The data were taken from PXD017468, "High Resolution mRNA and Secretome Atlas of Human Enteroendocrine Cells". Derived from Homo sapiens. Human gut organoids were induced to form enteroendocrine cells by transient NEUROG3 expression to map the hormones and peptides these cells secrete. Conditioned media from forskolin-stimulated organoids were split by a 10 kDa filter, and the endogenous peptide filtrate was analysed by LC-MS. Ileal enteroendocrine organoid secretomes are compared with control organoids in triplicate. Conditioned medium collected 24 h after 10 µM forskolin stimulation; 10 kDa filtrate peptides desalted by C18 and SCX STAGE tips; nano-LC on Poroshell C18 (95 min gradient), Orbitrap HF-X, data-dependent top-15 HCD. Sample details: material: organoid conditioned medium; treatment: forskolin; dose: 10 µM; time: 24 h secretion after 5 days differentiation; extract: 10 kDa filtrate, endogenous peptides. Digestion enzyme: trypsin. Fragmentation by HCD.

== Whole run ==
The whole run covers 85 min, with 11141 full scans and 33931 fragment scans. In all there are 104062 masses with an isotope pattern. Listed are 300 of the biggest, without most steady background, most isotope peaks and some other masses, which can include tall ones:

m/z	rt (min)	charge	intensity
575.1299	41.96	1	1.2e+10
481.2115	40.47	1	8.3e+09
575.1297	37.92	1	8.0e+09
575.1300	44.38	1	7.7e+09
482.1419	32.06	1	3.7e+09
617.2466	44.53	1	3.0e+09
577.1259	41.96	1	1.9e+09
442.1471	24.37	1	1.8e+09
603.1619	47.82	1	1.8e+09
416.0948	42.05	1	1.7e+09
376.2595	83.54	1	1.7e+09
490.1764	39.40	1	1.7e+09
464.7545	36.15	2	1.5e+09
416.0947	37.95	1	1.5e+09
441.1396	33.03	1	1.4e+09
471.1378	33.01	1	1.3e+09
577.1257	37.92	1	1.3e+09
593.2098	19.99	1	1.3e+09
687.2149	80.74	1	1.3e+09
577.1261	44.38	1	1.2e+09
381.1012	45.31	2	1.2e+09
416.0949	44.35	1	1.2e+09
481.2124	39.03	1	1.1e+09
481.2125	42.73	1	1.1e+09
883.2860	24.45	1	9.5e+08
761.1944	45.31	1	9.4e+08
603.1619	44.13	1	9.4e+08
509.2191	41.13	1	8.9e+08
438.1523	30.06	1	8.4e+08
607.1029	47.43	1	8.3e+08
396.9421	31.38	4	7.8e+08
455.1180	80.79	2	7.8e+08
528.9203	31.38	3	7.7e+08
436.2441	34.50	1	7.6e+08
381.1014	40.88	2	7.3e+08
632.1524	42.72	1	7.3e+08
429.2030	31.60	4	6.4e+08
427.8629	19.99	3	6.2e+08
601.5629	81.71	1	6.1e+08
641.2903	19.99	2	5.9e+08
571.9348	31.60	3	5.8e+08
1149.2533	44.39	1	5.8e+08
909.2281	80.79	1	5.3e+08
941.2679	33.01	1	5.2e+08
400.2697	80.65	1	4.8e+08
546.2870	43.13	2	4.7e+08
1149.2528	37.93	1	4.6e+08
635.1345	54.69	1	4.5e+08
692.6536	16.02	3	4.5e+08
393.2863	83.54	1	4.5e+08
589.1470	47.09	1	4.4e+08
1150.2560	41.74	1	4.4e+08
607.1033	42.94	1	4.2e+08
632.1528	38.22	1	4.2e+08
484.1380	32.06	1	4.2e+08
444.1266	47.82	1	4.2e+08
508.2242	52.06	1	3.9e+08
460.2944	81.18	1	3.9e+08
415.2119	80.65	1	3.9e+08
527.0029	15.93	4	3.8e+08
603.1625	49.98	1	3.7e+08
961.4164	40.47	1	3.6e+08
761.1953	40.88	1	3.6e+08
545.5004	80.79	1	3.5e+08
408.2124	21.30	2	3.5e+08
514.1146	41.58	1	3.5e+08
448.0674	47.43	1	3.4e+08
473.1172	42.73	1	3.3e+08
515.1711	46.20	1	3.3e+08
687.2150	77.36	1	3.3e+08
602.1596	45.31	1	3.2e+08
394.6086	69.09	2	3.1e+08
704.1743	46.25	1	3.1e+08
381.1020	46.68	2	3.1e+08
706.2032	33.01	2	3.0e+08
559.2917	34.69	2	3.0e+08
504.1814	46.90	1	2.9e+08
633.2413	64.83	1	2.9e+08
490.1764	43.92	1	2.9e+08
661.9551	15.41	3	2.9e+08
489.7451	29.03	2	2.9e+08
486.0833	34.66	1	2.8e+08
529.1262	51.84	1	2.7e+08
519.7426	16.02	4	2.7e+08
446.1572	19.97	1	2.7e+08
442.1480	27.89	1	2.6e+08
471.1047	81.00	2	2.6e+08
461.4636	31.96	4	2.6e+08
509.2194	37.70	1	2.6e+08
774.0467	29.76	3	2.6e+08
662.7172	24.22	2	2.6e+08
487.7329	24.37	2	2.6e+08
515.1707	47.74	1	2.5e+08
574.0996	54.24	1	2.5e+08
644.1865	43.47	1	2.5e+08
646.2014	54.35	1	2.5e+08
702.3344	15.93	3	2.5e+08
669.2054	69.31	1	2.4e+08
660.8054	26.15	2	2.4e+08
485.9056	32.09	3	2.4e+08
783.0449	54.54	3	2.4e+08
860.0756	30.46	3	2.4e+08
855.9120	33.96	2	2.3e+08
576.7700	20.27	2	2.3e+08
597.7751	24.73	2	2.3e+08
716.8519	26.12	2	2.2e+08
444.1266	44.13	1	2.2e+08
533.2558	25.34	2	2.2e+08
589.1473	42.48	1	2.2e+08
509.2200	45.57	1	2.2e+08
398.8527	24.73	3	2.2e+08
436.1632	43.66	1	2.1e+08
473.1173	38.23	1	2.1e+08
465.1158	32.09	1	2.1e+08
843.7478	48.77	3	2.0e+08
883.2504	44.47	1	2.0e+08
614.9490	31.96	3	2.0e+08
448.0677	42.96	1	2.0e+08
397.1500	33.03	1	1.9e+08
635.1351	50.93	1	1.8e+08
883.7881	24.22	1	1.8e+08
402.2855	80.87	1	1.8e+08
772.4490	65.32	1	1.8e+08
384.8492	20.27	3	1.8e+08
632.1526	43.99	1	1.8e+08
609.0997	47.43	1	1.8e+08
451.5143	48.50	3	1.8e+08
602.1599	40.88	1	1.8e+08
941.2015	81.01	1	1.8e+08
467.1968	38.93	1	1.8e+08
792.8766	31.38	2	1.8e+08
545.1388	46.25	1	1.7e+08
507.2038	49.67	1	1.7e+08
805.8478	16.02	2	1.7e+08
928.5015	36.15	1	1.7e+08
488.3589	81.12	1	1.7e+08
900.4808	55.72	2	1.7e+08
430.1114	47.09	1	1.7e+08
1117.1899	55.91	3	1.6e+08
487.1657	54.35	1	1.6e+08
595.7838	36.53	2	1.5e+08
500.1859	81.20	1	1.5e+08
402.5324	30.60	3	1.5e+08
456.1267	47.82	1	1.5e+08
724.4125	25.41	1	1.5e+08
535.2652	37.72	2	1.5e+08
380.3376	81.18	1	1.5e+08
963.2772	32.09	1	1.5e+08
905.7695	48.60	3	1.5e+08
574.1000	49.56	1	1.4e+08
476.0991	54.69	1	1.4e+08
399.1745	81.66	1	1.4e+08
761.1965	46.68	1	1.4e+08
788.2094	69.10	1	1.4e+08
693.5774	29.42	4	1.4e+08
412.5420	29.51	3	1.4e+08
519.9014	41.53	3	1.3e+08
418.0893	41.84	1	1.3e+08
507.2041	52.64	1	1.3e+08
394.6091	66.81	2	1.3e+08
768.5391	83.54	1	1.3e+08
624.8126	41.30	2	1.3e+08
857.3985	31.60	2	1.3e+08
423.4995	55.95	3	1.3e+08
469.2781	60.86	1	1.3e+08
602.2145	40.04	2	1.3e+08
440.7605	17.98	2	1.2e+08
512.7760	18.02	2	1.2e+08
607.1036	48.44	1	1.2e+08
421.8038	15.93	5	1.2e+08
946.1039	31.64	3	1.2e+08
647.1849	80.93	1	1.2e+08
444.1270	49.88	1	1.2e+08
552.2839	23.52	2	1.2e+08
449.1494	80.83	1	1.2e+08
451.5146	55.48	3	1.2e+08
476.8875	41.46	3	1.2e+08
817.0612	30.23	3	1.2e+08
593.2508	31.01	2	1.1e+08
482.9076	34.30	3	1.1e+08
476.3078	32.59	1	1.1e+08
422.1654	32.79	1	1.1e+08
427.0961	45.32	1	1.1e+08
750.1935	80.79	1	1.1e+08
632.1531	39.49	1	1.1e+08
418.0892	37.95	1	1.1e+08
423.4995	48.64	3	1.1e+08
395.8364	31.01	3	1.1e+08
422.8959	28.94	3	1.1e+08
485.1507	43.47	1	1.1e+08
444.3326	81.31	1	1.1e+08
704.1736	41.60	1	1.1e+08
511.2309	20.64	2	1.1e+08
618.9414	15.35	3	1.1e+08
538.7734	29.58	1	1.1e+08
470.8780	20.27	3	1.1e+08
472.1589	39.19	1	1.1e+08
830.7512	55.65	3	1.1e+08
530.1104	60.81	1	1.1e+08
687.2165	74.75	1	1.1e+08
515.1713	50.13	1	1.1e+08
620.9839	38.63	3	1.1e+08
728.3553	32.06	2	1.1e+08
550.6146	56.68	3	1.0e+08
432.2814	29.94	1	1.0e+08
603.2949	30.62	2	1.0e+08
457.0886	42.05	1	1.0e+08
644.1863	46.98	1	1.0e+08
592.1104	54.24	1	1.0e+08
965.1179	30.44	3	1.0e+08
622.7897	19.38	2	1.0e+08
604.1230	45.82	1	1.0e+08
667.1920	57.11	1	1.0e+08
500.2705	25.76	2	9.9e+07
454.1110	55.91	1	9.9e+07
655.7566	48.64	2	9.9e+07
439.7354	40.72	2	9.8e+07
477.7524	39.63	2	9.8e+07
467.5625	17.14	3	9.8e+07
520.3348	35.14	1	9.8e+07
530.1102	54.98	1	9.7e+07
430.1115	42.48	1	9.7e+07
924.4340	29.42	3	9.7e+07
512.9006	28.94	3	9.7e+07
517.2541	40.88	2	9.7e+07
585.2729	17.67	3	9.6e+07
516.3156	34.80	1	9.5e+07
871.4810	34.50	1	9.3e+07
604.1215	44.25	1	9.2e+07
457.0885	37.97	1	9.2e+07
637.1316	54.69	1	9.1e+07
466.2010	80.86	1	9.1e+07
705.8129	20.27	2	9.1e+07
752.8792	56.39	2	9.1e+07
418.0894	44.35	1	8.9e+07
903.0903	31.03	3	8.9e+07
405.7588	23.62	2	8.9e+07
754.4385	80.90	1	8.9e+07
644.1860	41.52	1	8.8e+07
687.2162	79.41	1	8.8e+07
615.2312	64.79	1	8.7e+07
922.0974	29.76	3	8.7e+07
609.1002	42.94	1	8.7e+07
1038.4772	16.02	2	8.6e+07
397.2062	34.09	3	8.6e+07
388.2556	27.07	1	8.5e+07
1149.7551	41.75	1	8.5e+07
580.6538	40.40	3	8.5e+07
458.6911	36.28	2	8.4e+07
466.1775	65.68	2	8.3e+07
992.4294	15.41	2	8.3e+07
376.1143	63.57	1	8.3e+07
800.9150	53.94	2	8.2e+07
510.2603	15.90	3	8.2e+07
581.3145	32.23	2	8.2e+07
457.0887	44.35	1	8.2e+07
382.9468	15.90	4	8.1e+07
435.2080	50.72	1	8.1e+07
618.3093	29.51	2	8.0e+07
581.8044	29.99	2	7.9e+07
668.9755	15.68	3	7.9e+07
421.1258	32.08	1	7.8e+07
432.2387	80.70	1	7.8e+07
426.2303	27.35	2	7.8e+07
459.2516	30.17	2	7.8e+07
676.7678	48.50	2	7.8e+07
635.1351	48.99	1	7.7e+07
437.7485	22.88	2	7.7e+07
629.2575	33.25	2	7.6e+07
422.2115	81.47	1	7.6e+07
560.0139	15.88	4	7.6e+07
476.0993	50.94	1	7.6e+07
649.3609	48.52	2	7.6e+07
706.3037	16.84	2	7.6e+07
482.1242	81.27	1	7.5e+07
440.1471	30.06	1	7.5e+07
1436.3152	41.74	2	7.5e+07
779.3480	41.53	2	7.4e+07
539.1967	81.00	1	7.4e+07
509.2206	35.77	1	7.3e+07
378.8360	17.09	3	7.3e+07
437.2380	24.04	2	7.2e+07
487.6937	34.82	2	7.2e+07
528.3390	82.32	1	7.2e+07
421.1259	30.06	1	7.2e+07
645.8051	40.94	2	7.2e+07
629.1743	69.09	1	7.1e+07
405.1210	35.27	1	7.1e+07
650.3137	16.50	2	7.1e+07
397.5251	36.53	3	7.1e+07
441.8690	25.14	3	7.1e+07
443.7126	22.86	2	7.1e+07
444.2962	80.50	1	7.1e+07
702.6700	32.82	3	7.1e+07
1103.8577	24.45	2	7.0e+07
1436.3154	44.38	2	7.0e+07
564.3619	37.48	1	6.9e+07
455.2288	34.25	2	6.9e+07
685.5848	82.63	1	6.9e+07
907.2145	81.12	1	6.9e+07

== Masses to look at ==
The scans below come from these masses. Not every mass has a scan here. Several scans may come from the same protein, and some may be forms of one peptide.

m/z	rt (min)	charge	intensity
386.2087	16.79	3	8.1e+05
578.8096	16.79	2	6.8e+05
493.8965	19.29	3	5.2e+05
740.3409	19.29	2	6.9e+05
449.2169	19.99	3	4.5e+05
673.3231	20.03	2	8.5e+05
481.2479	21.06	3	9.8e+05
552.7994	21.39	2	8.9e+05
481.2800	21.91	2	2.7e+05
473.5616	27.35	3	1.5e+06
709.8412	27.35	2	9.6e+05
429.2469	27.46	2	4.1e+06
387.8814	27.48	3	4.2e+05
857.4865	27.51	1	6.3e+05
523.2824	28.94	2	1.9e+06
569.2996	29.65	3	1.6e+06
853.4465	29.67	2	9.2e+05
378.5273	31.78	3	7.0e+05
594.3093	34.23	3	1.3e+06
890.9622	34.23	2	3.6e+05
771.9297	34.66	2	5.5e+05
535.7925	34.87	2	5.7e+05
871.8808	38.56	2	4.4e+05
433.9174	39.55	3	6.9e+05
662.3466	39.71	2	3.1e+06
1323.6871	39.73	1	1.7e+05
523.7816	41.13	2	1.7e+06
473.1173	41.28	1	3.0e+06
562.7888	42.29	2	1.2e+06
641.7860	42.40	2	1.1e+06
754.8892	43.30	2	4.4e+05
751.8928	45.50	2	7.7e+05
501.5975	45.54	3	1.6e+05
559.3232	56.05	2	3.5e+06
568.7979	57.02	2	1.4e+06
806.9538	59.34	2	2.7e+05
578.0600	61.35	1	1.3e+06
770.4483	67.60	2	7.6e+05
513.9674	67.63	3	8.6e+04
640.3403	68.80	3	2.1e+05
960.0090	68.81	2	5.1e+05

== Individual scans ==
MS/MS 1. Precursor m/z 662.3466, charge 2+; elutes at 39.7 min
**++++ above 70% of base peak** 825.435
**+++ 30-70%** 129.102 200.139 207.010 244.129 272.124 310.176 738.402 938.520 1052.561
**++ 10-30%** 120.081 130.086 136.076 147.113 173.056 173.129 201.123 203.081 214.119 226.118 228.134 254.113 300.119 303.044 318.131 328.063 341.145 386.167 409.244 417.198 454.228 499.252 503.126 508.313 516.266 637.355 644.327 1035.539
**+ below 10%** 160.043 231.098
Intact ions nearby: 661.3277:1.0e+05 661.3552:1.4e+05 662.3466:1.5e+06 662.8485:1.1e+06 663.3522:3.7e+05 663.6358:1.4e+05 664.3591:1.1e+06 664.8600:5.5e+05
Assignments:
147.11: y1 +K
310.18: y2 +Y
409.24: y3 +V
508.31: y4 +V
637.36: y5 +E
738.40: y6 +T
825.44: y7 +S
938.52: y8 +L
1052.56: y9 +N
173.06: b2 +DG
272.12: b3 +V
386.17: b4 +N
499.25: b5 +L
129.10: y1-H2O
130.09: y1-NH3
1035.54: y9-NH3
254.11: b3-H2O
244.13: a3
173.13: internal-LS-CO
200.14: internal-NL-CO
201.12: internal-LS
214.12: internal-VN
228.13: internal-NL
231.10: internal-TE
300.12: internal-STE-H2O
318.13: internal-STE
417.20: internal-STEV
136.08: immonium Y
Leading candidate: DGVNLSTEVVYK (99%)
From: Cell migration-inducing and hyaluronan-binding protein (CEMIP, Q8WUJ3)

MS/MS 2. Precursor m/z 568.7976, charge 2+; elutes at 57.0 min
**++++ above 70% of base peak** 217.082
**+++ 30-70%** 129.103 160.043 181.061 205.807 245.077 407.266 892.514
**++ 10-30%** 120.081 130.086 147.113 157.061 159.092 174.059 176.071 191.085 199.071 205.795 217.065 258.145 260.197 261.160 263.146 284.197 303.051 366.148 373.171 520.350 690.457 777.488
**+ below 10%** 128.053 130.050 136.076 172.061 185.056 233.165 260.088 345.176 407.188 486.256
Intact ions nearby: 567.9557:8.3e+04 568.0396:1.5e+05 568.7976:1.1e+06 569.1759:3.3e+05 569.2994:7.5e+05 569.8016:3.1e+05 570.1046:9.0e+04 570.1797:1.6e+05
Assignments:
147.11: y1 +K
260.20: y2 +L
407.27: y3 +F
520.35: y4 +L
690.46: y6 +GL
777.49: y7 +S
892.51: y8 +D
245.08: b2 +DE
129.10: y1-H2O
130.09: y1-NH3
217.08: a2
233.17: internal-LF-CO
258.15: internal-SGL
260.09: internal-DSG
261.16: internal-LF
284.20: internal-GLL
373.17: internal-DSGL
120.08: immonium F
Leading candidate: DEDSGLLFLK (99%)
From: Cell migration-inducing and hyaluronan-binding protein (CEMIP, Q8WUJ3)

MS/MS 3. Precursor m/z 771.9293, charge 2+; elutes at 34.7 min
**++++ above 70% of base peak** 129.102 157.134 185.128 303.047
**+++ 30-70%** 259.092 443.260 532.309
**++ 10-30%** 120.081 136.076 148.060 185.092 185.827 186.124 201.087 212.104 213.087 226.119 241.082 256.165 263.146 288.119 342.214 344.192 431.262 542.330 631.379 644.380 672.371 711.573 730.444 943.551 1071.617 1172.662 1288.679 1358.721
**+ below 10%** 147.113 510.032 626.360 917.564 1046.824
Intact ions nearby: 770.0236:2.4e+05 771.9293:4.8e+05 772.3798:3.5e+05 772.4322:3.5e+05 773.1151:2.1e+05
Assignments:
431.26: y5
532.31: y6 +T
631.38: y7 +V
730.44: y8 +V
943.55: y10 +NV
1071.62: y12 +GA
1172.66: y13 +T
1358.72: y15 +AD
185.13: b2 +AI
256.17: b3 +A
157.13: a2
288.12: internal-ADT
342.21: internal-GGKV
344.19: internal-TGGK
Leading candidate: AIADTGANVVVTGGKVA (99%)
From: T-complex protein 1 subunit theta (CCT8, P50990)

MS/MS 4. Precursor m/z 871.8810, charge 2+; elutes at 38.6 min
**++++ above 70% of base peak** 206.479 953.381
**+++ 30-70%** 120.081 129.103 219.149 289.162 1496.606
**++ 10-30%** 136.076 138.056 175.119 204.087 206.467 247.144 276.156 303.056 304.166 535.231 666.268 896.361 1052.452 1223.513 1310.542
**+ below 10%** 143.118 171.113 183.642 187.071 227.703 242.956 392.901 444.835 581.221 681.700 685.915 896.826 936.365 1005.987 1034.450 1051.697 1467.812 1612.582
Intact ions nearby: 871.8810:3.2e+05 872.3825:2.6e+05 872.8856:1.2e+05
Assignments:
175.12: y1 +R
289.16: y2 +N
535.23: y4 +MD
666.27: y5 +M
896.36: y7 +TE
953.38: y8 +G
1052.45: y9 +V
1223.51: y11 +GN
1310.54: y12 +S
1496.61: y14 +GE
247.14: b2 +FV
304.17: b3 +G
936.37: y8-NH3
1034.45: y9-H2O
219.15: a2
187.07: internal-GE
120.08: immonium F
Leading candidate: FVGESGNVGTEMMDNR (99%)
From: Cell migration-inducing and hyaluronan-binding protein (CEMIP, Q8WUJ3)

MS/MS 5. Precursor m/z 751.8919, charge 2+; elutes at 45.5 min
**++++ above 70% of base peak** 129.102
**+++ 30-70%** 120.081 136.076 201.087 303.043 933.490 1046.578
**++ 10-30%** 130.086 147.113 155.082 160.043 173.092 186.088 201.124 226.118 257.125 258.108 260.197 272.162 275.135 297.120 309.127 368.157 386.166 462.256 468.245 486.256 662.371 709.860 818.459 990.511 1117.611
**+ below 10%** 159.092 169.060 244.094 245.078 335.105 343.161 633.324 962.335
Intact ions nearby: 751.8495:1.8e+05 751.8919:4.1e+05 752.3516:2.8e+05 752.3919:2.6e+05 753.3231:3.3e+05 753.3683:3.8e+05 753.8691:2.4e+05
Assignments:
147.11: y1 +K
260.20: y2 +L
462.26: y4 +SD
662.37: y6 +SI
818.46: y8 +GV
933.49: y9 +D
1046.58: y10 +L
1117.61: y11 +A
201.09: b2 +AE
258.11: b3 +G
386.17: b4 +Q
129.10: y1-H2O
130.09: y1-NH3
368.16: b4-H2O
173.09: a2
186.09: internal-GQ
201.12: internal-SI
257.13: internal-GQA
Leading candidate: AEGQALDGVSISDLK (99%)
From: Replication protein A 70 kDa DNA-binding subunit (RPA1, P27694)

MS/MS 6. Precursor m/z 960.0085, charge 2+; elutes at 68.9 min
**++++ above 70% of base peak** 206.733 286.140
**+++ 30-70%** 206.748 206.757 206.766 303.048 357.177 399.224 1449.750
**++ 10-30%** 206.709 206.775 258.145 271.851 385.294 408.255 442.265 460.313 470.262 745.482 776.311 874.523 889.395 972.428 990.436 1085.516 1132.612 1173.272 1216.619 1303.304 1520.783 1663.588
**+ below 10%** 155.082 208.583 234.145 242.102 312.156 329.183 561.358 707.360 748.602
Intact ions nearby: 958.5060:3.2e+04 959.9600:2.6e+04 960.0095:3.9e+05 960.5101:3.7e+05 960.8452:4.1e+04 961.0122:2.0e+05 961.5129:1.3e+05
Assignments:
234.15: y2 +SK
460.31: y4 +IL
561.36: y5 +T
745.48: y7 +AL
874.52: y8 +E
1132.61: y10 +EE
1449.75: y13 +PGY
1520.78: y14 +A
286.14: b3 +DGI
399.22: b4 +I
470.26: b5 +A
258.15: a3
442.27: a5
Leading candidate: DGIIAPGYEEEALTILSK (99%)
From: Bifunctional purine biosynthesis protein ATIC (ATIC, P31939)

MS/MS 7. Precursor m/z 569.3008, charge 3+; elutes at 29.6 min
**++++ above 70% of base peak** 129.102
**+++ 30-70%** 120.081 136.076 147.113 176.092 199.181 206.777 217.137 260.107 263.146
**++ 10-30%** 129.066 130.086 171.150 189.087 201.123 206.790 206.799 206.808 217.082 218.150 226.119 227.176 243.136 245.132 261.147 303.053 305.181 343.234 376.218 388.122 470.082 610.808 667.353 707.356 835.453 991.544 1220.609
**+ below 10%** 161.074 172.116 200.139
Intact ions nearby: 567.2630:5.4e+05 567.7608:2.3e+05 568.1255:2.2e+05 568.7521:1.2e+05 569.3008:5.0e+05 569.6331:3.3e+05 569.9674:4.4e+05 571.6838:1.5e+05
Assignments:
147.11: y1 +K
218.15: y2 +A
305.18: y3 +S
376.22: y4 +A
707.36: y7 +TTE
835.45: y8 +K
991.54: y10 +GV
1220.61: y12 +DN
610.81: y12²⁺
667.35: y13²⁺ +I
129.07: b2 +AG
260.11: b3 +M
129.10: y1-H2O
130.09: y1-NH3
200.14: y2-H2O
201.12: y2-NH3
Leading candidate: AGMIIDNGVKTTEASAK (99%)
From: Cell migration-inducing and hyaluronan-binding protein (CEMIP, Q8WUJ3)

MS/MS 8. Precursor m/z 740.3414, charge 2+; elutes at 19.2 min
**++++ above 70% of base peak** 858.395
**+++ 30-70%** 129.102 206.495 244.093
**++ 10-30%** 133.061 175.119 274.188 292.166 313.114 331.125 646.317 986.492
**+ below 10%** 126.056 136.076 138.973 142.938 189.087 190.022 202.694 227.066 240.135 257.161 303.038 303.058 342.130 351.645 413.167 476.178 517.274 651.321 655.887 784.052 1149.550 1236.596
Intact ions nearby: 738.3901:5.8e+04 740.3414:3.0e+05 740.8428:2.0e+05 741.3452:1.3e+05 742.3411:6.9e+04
Assignments:
175.12: y1 +R
274.19: y2 +V
517.27: y4 +NE
646.32: y5 +E
858.40: y7 +PD
986.49: y8 +K
1149.55: y9 +Y
1236.60: y10 +S
244.09: b2 +DQ
331.13: b3 +S
257.16: y2-NH3
227.07: b2-NH3
313.11: b3-H2O
476.18: b4-H2O
292.17: internal-YK
342.13: internal-PDE
136.08: immonium Y
Leading candidate: DQSYKPDENEVR (99%)
From: Bifunctional purine biosynthesis protein ATIC (ATIC, P31939)

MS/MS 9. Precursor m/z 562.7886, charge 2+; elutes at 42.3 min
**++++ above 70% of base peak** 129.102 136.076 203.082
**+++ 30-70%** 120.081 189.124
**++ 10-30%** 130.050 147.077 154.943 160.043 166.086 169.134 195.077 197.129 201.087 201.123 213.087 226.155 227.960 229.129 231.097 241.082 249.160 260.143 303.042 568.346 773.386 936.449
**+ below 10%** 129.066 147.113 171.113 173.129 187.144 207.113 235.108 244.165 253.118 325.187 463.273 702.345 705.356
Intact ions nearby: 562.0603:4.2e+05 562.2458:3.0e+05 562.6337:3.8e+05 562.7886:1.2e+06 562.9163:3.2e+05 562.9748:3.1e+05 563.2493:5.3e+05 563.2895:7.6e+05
Assignments:
189.12: y2 +LG
260.14: b2 +MK
702.35: b6
773.39: b7 +A
936.45: b8 +Y
171.11: y2-H2O
136.08: immonium Y
Leading candidate: MKEIAEAYLG (75%)
From: Heat shock cognate 71 kDa protein (HSPA8, P11142) (or a close relative), if the peptide is right

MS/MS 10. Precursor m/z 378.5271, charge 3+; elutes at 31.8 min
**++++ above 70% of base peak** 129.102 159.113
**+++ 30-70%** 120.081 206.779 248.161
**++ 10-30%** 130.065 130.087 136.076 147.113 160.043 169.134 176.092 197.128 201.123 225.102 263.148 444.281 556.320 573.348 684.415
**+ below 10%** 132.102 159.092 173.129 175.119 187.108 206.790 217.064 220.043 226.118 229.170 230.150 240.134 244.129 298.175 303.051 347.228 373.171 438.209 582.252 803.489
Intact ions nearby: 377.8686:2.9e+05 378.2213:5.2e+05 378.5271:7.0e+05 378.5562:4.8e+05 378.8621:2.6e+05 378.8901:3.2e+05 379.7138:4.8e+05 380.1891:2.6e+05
Assignments:
147.11: y1 +K
248.16: y2 +T
347.23: y3 +V
444.28: y4 +P
244.13: b2 +DK
373.17: b3 +E
129.10: y1-H2O
130.09: y1-NH3
230.15: y2-H2O
226.12: b2-H2O
159.09: immonium W
Leading candidate: DKEWMPVTK (99%)
From: Small ribosomal subunit protein uS5 (RPS2, P15880)

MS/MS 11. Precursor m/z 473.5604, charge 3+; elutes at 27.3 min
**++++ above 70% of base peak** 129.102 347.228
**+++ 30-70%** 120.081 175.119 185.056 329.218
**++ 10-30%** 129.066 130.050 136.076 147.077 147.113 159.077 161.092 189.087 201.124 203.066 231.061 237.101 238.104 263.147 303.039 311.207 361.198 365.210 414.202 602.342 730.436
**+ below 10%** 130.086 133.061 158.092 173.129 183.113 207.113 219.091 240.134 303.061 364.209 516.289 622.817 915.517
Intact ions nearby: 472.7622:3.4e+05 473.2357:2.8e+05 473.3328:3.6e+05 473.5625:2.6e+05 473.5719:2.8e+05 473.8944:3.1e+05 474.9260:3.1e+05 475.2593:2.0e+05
Assignments:
175.12: y1 +R
361.20: y2 +W
602.34: y4 +QI
730.44: y5 +K
915.52: y7 +GQ
231.06: b2 +DD
158.09: y1-NH3
203.07: a2
Leading candidate: DDDGTGQKQIWR (99%)
From: Gelsolin (GSN, P06396)

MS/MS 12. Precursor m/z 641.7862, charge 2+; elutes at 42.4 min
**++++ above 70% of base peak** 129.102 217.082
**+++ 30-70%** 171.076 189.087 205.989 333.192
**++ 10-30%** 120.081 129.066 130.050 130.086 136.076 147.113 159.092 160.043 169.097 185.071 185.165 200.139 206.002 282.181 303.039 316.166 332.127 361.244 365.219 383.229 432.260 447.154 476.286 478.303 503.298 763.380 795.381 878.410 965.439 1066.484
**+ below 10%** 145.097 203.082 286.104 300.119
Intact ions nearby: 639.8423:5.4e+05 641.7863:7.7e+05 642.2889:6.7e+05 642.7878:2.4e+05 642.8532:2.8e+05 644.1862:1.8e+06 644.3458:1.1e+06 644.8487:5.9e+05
Assignments:
147.11: y1 +K
333.19: y2 +W
432.26: y3 +V
503.30: y4 +A
763.38: y6 +ME
878.41: y7 +D
965.44: y8 +S
1066.48: y9 +T
217.08: b2 +TD
129.10: y1-H2O
130.09: y1-NH3
316.17: y2-NH3
300.12: b3-H2O
189.09: a2
332.13: internal-MEA
447.15: internal-DMEA
159.09: immonium W
Leading candidate: TDTSDMEAVWK (99%)
From: Vesicle-associated membrane protein-associated protein B/C (VAPB, O95292)

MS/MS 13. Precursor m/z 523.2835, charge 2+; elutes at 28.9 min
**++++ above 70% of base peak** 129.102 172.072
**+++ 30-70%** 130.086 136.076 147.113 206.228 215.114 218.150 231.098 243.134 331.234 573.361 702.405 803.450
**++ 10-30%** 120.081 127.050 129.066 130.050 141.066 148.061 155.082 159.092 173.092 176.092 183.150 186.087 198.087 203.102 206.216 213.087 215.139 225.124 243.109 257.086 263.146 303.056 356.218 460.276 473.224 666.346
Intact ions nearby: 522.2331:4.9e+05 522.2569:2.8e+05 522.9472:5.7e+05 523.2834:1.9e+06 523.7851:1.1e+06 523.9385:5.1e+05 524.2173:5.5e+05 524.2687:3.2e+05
Assignments:
147.11: y1 +K
218.15: y2 +A
331.23: y3 +L
460.28: y4 +E
573.36: y5 +I
702.41: y6 +E
803.45: y7 +T
172.07: b3 +GGG
243.11: b4 +A
129.10: y1-H2O
130.09: y1-NH3
215.11: a4
186.09: internal-GGA
356.22: internal-IEL
473.22: internal-TEIE
Leading candidate: GGGATEIELAK (99%)
From: T-complex protein 1 subunit theta (CCT8, P50990)

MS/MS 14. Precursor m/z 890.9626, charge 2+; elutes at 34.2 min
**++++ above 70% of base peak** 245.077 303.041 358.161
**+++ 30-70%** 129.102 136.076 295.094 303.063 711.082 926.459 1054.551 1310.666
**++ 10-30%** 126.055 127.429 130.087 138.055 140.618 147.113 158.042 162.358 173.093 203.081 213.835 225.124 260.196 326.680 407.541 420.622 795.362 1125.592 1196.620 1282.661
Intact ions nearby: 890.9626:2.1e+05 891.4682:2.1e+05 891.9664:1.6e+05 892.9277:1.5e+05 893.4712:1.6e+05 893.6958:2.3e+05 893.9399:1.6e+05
Assignments:
147.11: y1 +K
260.20: y2 +I
926.46: y9
1054.55: y10 +K
1125.59: y11 +A
1196.62: y12 +A
1310.67: y13 +N
245.08: b2 +DE
358.16: b3 +L
129.10: y1-H2O
130.09: y1-NH3
136.08: immonium Y
Leading candidate: DELINAAKGSSNSYAIK (99%)
From: Small ribosomal subunit protein uS7 (RPS5, P46782)

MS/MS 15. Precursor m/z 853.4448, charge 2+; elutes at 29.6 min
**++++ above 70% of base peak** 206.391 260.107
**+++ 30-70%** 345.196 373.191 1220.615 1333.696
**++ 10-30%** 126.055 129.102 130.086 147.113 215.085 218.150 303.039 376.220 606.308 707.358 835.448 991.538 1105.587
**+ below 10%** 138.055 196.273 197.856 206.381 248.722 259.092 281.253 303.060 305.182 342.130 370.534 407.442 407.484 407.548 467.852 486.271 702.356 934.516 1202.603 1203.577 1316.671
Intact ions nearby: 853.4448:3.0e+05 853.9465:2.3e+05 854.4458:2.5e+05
Same neutral mass as scan 7, at another charge and at about the same time. Recurring here: scan 7's y1, y2, y3, y4, y7, y8, y10 and y12.
Assignments:
147.11: y1 +K
218.15: y2 +A
305.18: y3 +S
376.22: y4 +A
606.31: y6 +TE
707.36: y7 +T
835.45: y8 +K
934.52: y9 +V
991.54: y10 +G
1105.59: y11 +N
1220.62: y12 +D
1333.70: y13 +I
260.11: b3 +AGM
373.19: b4 +I
486.27: b5 +I
129.10: y1-H2O
130.09: y1-NH3
1202.60: y12-H2O
1203.58: y12-NH3
1316.67: y13-NH3
345.20: a4
Leading candidate: AGMIIDNGVKTTEASAK (99%)
From: Cell migration-inducing and hyaluronan-binding protein (CEMIP, Q8WUJ3)

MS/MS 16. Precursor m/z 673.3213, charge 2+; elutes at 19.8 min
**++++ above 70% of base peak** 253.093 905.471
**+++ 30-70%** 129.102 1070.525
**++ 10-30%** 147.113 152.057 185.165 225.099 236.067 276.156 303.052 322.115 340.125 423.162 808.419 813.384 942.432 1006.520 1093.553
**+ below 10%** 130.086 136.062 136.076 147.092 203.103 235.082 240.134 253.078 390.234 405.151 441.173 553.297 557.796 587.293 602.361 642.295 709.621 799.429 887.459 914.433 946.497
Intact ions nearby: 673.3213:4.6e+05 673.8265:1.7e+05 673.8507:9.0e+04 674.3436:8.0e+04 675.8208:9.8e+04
Assignments:
147.11: y1 +K
390.23: y4 +GSV
553.30: y5 +Y
808.42: y8 +PSA
905.47: y9 +P
1006.52: y10 +T
1093.55: y11 +S
253.09: b2 +DH
340.13: b3 +S
441.17: b4 +T
129.10: y1-H2O
130.09: y1-NH3
887.46: y9-H2O
235.08: b2-H2O
322.12: b3-H2O
423.16: b4-H2O
225.10: a2
136.08: immonium Y
Leading candidate: DHSTPPSAYGSVK (90%)
From: Annexin A2 (ANXA2, P07355) (or a close relative)

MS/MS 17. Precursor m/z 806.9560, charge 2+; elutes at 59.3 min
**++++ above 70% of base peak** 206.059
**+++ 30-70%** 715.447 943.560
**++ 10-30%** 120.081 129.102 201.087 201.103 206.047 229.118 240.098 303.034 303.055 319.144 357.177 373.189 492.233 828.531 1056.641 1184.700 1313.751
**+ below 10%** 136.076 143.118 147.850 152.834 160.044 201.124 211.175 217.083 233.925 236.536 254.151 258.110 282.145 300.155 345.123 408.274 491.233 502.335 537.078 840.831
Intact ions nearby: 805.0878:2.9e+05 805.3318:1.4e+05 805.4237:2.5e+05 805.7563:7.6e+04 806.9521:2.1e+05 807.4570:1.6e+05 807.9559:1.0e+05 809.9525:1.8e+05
Assignments:
502.34: y4
715.45: y7 +GGV
828.53: y8 +I
943.56: y9 +D
1056.64: y10 +I
1184.70: y11 +Q
1313.75: y12 +E
201.09: b2 +EA
300.16: b3 +V
282.15: b3-H2O
357.18: internal-VEQ
Leading candidate: EAVEQIDIGGVTLLR (99%)
From: Bifunctional purine biosynthesis protein ATIC (ATIC, P31939)

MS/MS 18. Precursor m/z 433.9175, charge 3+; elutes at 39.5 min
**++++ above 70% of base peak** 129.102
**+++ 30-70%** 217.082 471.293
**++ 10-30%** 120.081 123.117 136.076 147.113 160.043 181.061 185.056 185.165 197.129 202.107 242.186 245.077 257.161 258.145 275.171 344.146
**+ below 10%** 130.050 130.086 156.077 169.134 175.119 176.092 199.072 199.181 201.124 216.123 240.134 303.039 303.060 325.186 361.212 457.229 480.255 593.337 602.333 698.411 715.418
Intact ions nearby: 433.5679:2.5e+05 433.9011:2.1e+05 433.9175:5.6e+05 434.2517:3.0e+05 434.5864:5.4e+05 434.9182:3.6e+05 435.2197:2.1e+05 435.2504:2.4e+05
Assignments:
147.11: y1 +K
275.17: y2 +Q
471.29: y4 +PV
602.33: y5 +M
715.42: y6 +I
245.08: b2 +DE
344.15: b3 +V
457.23: b4 +L
698.41: b6 +KI
129.10: y1-H2O
130.09: y1-NH3
257.16: y2-H2O
258.15: y2-NH3
217.08: a2
325.19: internal-PVQ
Leading candidate: DEVLKIMPVQK (99%)
From: Small ribosomal subunit protein uS5 (RPS2, P15880)

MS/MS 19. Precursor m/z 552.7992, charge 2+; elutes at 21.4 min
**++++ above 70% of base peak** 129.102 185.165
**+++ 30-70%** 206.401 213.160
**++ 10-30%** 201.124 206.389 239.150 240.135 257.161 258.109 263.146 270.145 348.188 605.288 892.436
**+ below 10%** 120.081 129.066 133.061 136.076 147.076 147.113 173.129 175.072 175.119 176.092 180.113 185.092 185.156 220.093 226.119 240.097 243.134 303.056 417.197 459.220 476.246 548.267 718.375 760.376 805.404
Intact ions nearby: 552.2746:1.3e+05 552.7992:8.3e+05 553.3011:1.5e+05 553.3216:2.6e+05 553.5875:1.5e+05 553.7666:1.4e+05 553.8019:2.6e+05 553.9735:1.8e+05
Assignments:
133.06: y1 +N
220.09: y2 +S
348.19: y3 +K
476.25: y4 +Q
605.29: y5 +E
718.38: y6 +I
805.40: y7 +S
892.44: y8 +S
213.16: b2 +VL
459.22: y4-NH3
185.17: a2
417.20: internal-SSIE
Leading candidate: VLSSIEQKSN (99%)
From: 14-3-3 protein sigma (SFN, P31947)

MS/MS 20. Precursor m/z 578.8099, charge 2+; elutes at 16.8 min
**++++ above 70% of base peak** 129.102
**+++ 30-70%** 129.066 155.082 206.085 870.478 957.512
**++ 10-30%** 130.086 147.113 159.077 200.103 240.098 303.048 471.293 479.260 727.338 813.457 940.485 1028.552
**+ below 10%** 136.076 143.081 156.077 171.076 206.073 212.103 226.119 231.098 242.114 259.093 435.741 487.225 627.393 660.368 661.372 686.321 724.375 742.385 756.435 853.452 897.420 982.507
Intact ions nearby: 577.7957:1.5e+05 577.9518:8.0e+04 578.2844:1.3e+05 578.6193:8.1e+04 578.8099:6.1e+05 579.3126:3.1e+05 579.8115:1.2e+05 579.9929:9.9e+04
Assignments:
147.11: y1 +K
471.29: y4 +PNL
627.39: y5 +R
756.44: y6 +E
813.46: y7 +G
870.48: y8 +G
435.74: y8²⁺
957.51: y9 +S
479.26: y9²⁺
1028.55: y10 +A
129.07: b2 +GA
200.10: b3 +A
686.32: b8
897.42: b10 +PN
129.10: y1-H2O
130.09: y1-NH3
853.45: y8-NH3
940.49: y9-NH3
143.08: internal-AA
159.08: internal-AS
212.10: internal-PN
Leading candidate: GAASGGERPNLK (99%)
From: Ras-related protein Rab-1B (RAB1B, Q9H0U4) (or a close relative)

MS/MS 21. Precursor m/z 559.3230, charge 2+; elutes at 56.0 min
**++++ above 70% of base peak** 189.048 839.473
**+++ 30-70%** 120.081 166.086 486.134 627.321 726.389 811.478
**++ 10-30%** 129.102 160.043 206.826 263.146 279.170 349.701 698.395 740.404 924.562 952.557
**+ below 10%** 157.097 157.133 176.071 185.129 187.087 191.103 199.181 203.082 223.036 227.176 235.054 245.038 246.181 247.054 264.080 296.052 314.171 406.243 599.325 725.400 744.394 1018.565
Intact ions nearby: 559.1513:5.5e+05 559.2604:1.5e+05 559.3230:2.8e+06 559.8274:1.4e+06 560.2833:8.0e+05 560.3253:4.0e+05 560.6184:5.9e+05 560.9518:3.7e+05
Assignments:
166.09: y1 +F
279.17: y2 +I
1018.57: y9
157.10: b2 +VG
627.32: b6
726.39: b7 +V
839.47: b8 +L
952.56: b9 +I
129.10: a2
599.33: a6
698.40: a7
811.48: a8
924.56: a9
199.18: internal-LI-CO
227.18: internal-LI
120.08: immonium F
Leading candidate: VGAERNVLIF (99%)
From: Heat shock cognate 71 kDa protein (HSPA8, P11142)

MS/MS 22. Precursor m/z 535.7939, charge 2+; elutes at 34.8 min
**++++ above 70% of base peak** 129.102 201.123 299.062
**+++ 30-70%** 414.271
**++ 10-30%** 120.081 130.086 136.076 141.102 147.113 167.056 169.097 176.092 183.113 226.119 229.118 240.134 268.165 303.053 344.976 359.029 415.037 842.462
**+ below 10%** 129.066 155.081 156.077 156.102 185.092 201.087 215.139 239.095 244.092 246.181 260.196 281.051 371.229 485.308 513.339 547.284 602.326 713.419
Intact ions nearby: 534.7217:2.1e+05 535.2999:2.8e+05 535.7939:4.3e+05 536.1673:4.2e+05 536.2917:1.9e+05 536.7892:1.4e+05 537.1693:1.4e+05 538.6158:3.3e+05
Assignments:
147.11: y1 +K
246.18: y2 +V
414.27: y4 +PA
513.34: y5 +V
713.42: y7 +AE
842.46: y8 +E
229.12: b2 +DI
129.10: y1-H2O
130.09: y1-NH3
201.12: a2
268.17: internal-VPA
Leading candidate: DIEAEVPAVK (99%)
From: T-complex protein 1 subunit theta (CCT8, P50990)

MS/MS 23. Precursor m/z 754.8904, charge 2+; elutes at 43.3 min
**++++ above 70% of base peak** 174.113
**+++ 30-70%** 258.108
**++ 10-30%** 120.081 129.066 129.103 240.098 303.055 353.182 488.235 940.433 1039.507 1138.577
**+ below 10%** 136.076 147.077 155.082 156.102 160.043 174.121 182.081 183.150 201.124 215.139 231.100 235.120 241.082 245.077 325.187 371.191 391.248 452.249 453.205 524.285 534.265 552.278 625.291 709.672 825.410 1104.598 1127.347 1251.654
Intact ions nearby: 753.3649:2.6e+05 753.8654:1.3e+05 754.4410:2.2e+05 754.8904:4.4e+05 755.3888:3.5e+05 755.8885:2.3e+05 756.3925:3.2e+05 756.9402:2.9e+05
Assignments:
488.24: y5
625.29: y6 +H
825.41: y8 +LS
940.43: y9 +D
1039.51: y10 +V
1138.58: y11 +V
1251.65: y12 +I
258.11: b2 +EQ
371.19: b3 +I
240.10: b2-H2O
241.08: b2-NH3
353.18: b3-H2O
452.25: b4-H2O
453.21: internal-DLSH
Leading candidate: EQIVVDLSHPGVSE (90%)
From: UDP-glucose 6-dehydrogenase (UGDH, O60701)

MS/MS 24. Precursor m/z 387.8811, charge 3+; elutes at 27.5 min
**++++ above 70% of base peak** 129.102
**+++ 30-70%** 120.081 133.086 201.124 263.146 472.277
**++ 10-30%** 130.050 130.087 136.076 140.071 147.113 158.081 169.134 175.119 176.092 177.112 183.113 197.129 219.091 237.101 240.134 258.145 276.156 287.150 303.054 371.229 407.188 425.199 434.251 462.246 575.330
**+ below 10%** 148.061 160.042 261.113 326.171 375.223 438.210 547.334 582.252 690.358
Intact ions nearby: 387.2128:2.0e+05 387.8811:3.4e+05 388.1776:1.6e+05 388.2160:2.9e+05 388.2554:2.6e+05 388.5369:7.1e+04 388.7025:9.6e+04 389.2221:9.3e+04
Assignments:
147.11: y1 +K
276.16: y2 +E
375.22: y3 +V
472.28: y4 +P
462.25: b4
575.33: b5 +L
690.36: b6 +D
129.10: y1-H2O
130.09: y1-NH3
258.15: y2-H2O
287.15: b2-NH3
434.25: a4
547.33: a5
326.17: internal-LDP
120.08: immonium F
Leading candidate: FRGTLDPVEK (99%)
From: Heat shock cognate 71 kDa protein (HSPA8, P11142)

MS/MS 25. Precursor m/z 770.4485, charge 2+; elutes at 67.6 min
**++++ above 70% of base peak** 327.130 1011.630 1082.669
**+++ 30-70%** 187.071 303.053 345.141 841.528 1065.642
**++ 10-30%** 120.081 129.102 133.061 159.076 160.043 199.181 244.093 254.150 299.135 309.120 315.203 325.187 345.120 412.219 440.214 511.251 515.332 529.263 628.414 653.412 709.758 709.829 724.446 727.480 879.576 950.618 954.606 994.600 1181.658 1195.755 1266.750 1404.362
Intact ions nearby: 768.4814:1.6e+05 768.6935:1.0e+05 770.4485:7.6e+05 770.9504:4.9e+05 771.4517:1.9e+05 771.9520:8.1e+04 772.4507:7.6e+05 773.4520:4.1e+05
Assignments:
133.06: y1 +N
515.33: y4 +RII
628.41: y5 +L
727.48: y6 +V
841.53: y7 +N
954.61: y8 +L
1011.63: y9 +G
1082.67: y10 +A
1195.76: y11 +I
187.07: b2 +DA
244.09: b3 +G
345.14: b4 +T
529.26: b6 +IA
1181.66: b12
994.60: y9-NH3
1065.64: y10-NH3
327.13: b4-H2O
440.21: b5-H2O
511.25: b6-H2O
159.08: a2
Leading candidate: DAGTIAGLNVLRIIN (99%)
From: Heat shock cognate 71 kDa protein (HSPA8, P11142)

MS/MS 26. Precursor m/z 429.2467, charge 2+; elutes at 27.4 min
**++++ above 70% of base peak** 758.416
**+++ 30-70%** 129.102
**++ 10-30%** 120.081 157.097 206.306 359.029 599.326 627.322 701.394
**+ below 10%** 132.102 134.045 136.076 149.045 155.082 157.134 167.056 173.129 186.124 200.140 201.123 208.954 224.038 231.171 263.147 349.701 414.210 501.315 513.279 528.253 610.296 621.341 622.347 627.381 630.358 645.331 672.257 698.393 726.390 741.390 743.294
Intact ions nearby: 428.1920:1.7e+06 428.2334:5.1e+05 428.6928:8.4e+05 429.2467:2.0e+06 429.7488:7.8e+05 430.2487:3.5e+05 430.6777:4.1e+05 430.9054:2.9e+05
Against scan 21, the neutral mass is about 260.15 Da lighter. Shared peaks include that scan's b2, b6 and b7. Shifted by that mass: scan 21's y9 to 758.42 (y7 here).
Assignments:
132.10: y1 +L
231.17: y2 +V
501.32: y4 +RN
630.36: y5 +E
701.39: y6 +A
758.42: y7 +G
157.10: b2 +VG
513.28: b5 +AER
627.32: b6 +N
726.39: b7 +V
741.39: y7-NH3
610.30: b6-NH3
129.10: a2
200.14: a3
599.33: a6
698.39: a7
414.21: internal-GAER
Leading candidate: VGAERNVL (99%)
From: Heat shock cognate 71 kDa protein (HSPA8, P11142)

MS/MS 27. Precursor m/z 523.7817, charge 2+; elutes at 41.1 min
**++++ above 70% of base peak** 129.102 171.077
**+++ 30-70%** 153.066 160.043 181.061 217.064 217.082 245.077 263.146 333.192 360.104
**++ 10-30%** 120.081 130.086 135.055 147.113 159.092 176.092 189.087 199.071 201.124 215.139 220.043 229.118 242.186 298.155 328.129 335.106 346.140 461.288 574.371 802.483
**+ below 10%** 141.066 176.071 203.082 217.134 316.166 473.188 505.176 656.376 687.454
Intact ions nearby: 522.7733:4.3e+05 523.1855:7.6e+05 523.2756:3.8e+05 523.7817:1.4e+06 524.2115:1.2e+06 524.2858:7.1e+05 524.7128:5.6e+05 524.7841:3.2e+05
Assignments:
147.11: y1 +K
333.19: y2 +W
461.29: y3 +K
574.37: y4 +I
687.45: y5 +L
802.48: y6 +D
245.08: b2 +DE
360.10: b3 +D
473.19: b4 +L
129.10: y1-H2O
130.09: y1-NH3
316.17: y2-NH3
217.08: a2
159.09: immonium W
Leading candidate: DEDLIKWK (99%)
From: Bifunctional purine biosynthesis protein ATIC (ATIC, P31939)

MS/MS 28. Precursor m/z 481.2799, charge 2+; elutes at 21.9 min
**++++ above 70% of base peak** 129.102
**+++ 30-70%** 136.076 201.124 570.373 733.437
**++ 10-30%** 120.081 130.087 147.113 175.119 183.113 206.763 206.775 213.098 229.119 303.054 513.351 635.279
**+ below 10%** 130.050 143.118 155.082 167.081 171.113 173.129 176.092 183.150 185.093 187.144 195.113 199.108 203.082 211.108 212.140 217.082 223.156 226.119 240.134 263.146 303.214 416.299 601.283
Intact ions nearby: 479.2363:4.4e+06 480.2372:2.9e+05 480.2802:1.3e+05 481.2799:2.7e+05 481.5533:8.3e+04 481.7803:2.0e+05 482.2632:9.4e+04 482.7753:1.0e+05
Assignments:
175.12: y1 +R
303.21: y2 +K
416.30: y3 +I
513.35: y4 +P
570.37: y5 +G
733.44: y6 +Y
229.12: b2 +EV
211.11: b2-H2O
201.12: a2
155.08: internal-GP
136.08: immonium Y
Leading candidate: EVYGPIKR (99%)
From: U1 small nuclear ribonucleoprotein 70 kDa (SNRNP70, P08621)

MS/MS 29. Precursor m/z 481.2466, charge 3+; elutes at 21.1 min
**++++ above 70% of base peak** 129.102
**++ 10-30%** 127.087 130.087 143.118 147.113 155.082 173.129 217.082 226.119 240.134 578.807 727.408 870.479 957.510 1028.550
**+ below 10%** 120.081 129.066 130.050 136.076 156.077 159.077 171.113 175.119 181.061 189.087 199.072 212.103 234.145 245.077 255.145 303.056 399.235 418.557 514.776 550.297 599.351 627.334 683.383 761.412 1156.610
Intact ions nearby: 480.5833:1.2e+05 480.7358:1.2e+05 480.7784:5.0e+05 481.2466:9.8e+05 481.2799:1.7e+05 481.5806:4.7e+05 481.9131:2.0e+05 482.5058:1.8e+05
Against scan 20, this peptide measures about 285.11 Da heavier. Shared peaks include scan 20's y1, y8, y9 and y10.
Assignments:
147.11: y1 +K
870.48: y8
957.51: y9 +S
1028.55: y10 +A
514.78: y10²⁺
550.30: y11²⁺ +A
1156.61: y12 +G
578.81: y12²⁺
627.33: y13²⁺ +P
418.56: y13³⁺
129.10: y1-H2O
130.09: y1-NH3
212.10: internal-GPG
226.12: internal-PGA
Leading candidate: MGPGAASGGERPNLK (99%)
From: Ras-related protein Rab-1B (RAB1B, Q9H0U4) (or a close relative)

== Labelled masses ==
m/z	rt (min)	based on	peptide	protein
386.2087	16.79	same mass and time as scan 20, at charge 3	GAASGGERPNLK	RAB1B (or a close relative)
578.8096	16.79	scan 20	GAASGGERPNLK	RAB1B (or a close relative)
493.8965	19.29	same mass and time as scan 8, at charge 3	DQSYKPDENEVR	ATIC
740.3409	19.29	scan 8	DQSYKPDENEVR	ATIC
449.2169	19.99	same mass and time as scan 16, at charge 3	DHSTPPSAYGSVK	ANXA2 (or a close relative)
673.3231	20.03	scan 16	DHSTPPSAYGSVK	ANXA2 (or a close relative)
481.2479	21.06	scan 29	MGPGAASGGERPNLK	RAB1B (or a close relative)
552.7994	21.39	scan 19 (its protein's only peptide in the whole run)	VLSSIEQKSN	SFN (rests on one peptide)
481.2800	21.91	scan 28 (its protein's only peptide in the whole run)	EVYGPIKR	SNRNP70 (rests on one peptide)
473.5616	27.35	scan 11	DDDGTGQKQIWR	GSN
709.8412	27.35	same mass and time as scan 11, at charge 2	DDDGTGQKQIWR	GSN
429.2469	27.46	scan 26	VGAERNVL	HSPA8
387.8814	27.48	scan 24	FRGTLDPVEK	HSPA8
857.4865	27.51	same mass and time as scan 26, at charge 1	VGAERNVL	HSPA8
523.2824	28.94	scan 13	GGGATEIELAK	CCT8
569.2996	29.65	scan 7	AGMIIDNGVKTTEASAK	CEMIP
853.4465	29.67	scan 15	AGMIIDNGVKTTEASAK	CEMIP
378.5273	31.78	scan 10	DKEWMPVTK	RPS2
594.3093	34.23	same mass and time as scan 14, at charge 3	DELINAAKGSSNSYAIK	RPS5
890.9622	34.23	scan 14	DELINAAKGSSNSYAIK	RPS5
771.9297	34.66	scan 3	AIADTGANVVVTGGKVA	CCT8
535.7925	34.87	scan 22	DIEAEVPAVK	CCT8
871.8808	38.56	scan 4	FVGESGNVGTEMMDNR	CEMIP
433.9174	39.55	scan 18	DEVLKIMPVQK	RPS2
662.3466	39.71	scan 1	DGVNLSTEVVYK	CEMIP
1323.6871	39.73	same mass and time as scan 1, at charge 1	DGVNLSTEVVYK	CEMIP
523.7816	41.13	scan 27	DEDLIKWK	ATIC
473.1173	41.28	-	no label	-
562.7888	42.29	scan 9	MKEIAEAYLG (uncertain)	HSPA8 (or a close relative), if the peptide is right
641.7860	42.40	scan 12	TDTSDMEAVWK	VAPB
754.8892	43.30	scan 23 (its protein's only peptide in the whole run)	EQIVVDLSHPGVSE	UGDH (rests on one peptide)
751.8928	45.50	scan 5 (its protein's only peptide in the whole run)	AEGQALDGVSISDLK	RPA1 (rests on one peptide)
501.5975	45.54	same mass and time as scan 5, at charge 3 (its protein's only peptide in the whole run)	AEGQALDGVSISDLK	RPA1 (rests on one peptide)
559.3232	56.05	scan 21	VGAERNVLIF	HSPA8
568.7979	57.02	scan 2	DEDSGLLFLK	CEMIP
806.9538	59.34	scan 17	EAVEQIDIGGVTLLR	ATIC
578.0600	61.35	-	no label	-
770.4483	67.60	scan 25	DAGTIAGLNVLRIIN	HSPA8
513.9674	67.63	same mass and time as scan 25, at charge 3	DAGTIAGLNVLRIIN	HSPA8
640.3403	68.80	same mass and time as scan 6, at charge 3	DGIIAPGYEEEALTILSK	ATIC
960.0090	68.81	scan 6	DGIIAPGYEEEALTILSK	ATIC

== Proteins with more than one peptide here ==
- Scans 1, 2, 4, 7 and 15: 4 peptides of Cell migration-inducing and hyaluronan-binding protein (CEMIP, Q8WUJ3). These scans cover residues 367-378, 735-751, 838-853 and 1132-1141 of its 1361 residues.
- Scans 3, 13 and 22: 3 peptides of T-complex protein 1 subunit theta (CCT8, P50990). These scans cover residues 282-298, 411-421 and 481-490 of its 548 residues.
- Scans 6, 8, 17 and 27: 4 peptides of Bifunctional purine biosynthesis protein ATIC (ATIC, P31939). These scans cover residues 119-133, 339-356, 368-379 and 502-509 of its 592 residues.
- Scans 10 and 18: 2 peptides of Small ribosomal subunit protein uS5 (RPS2, P15880). These scans cover residues 57-65 and 104-114 of its 293 residues.
- Scans 20 and 29: 2 peptides of Ras-related protein Rab-1B (RAB1B, Q9H0U4). These scans cover residues 173-187 of its 201 residues. Each could also come from a close relative.
- Scans 21, 24, 25 and 26: 4 peptides of Heat shock cognate 71 kDa protein (HSPA8, P11142). These scans cover residues 160-174, 189-198 and 310-319 of its 646 residues. Scan 9 may belong here too.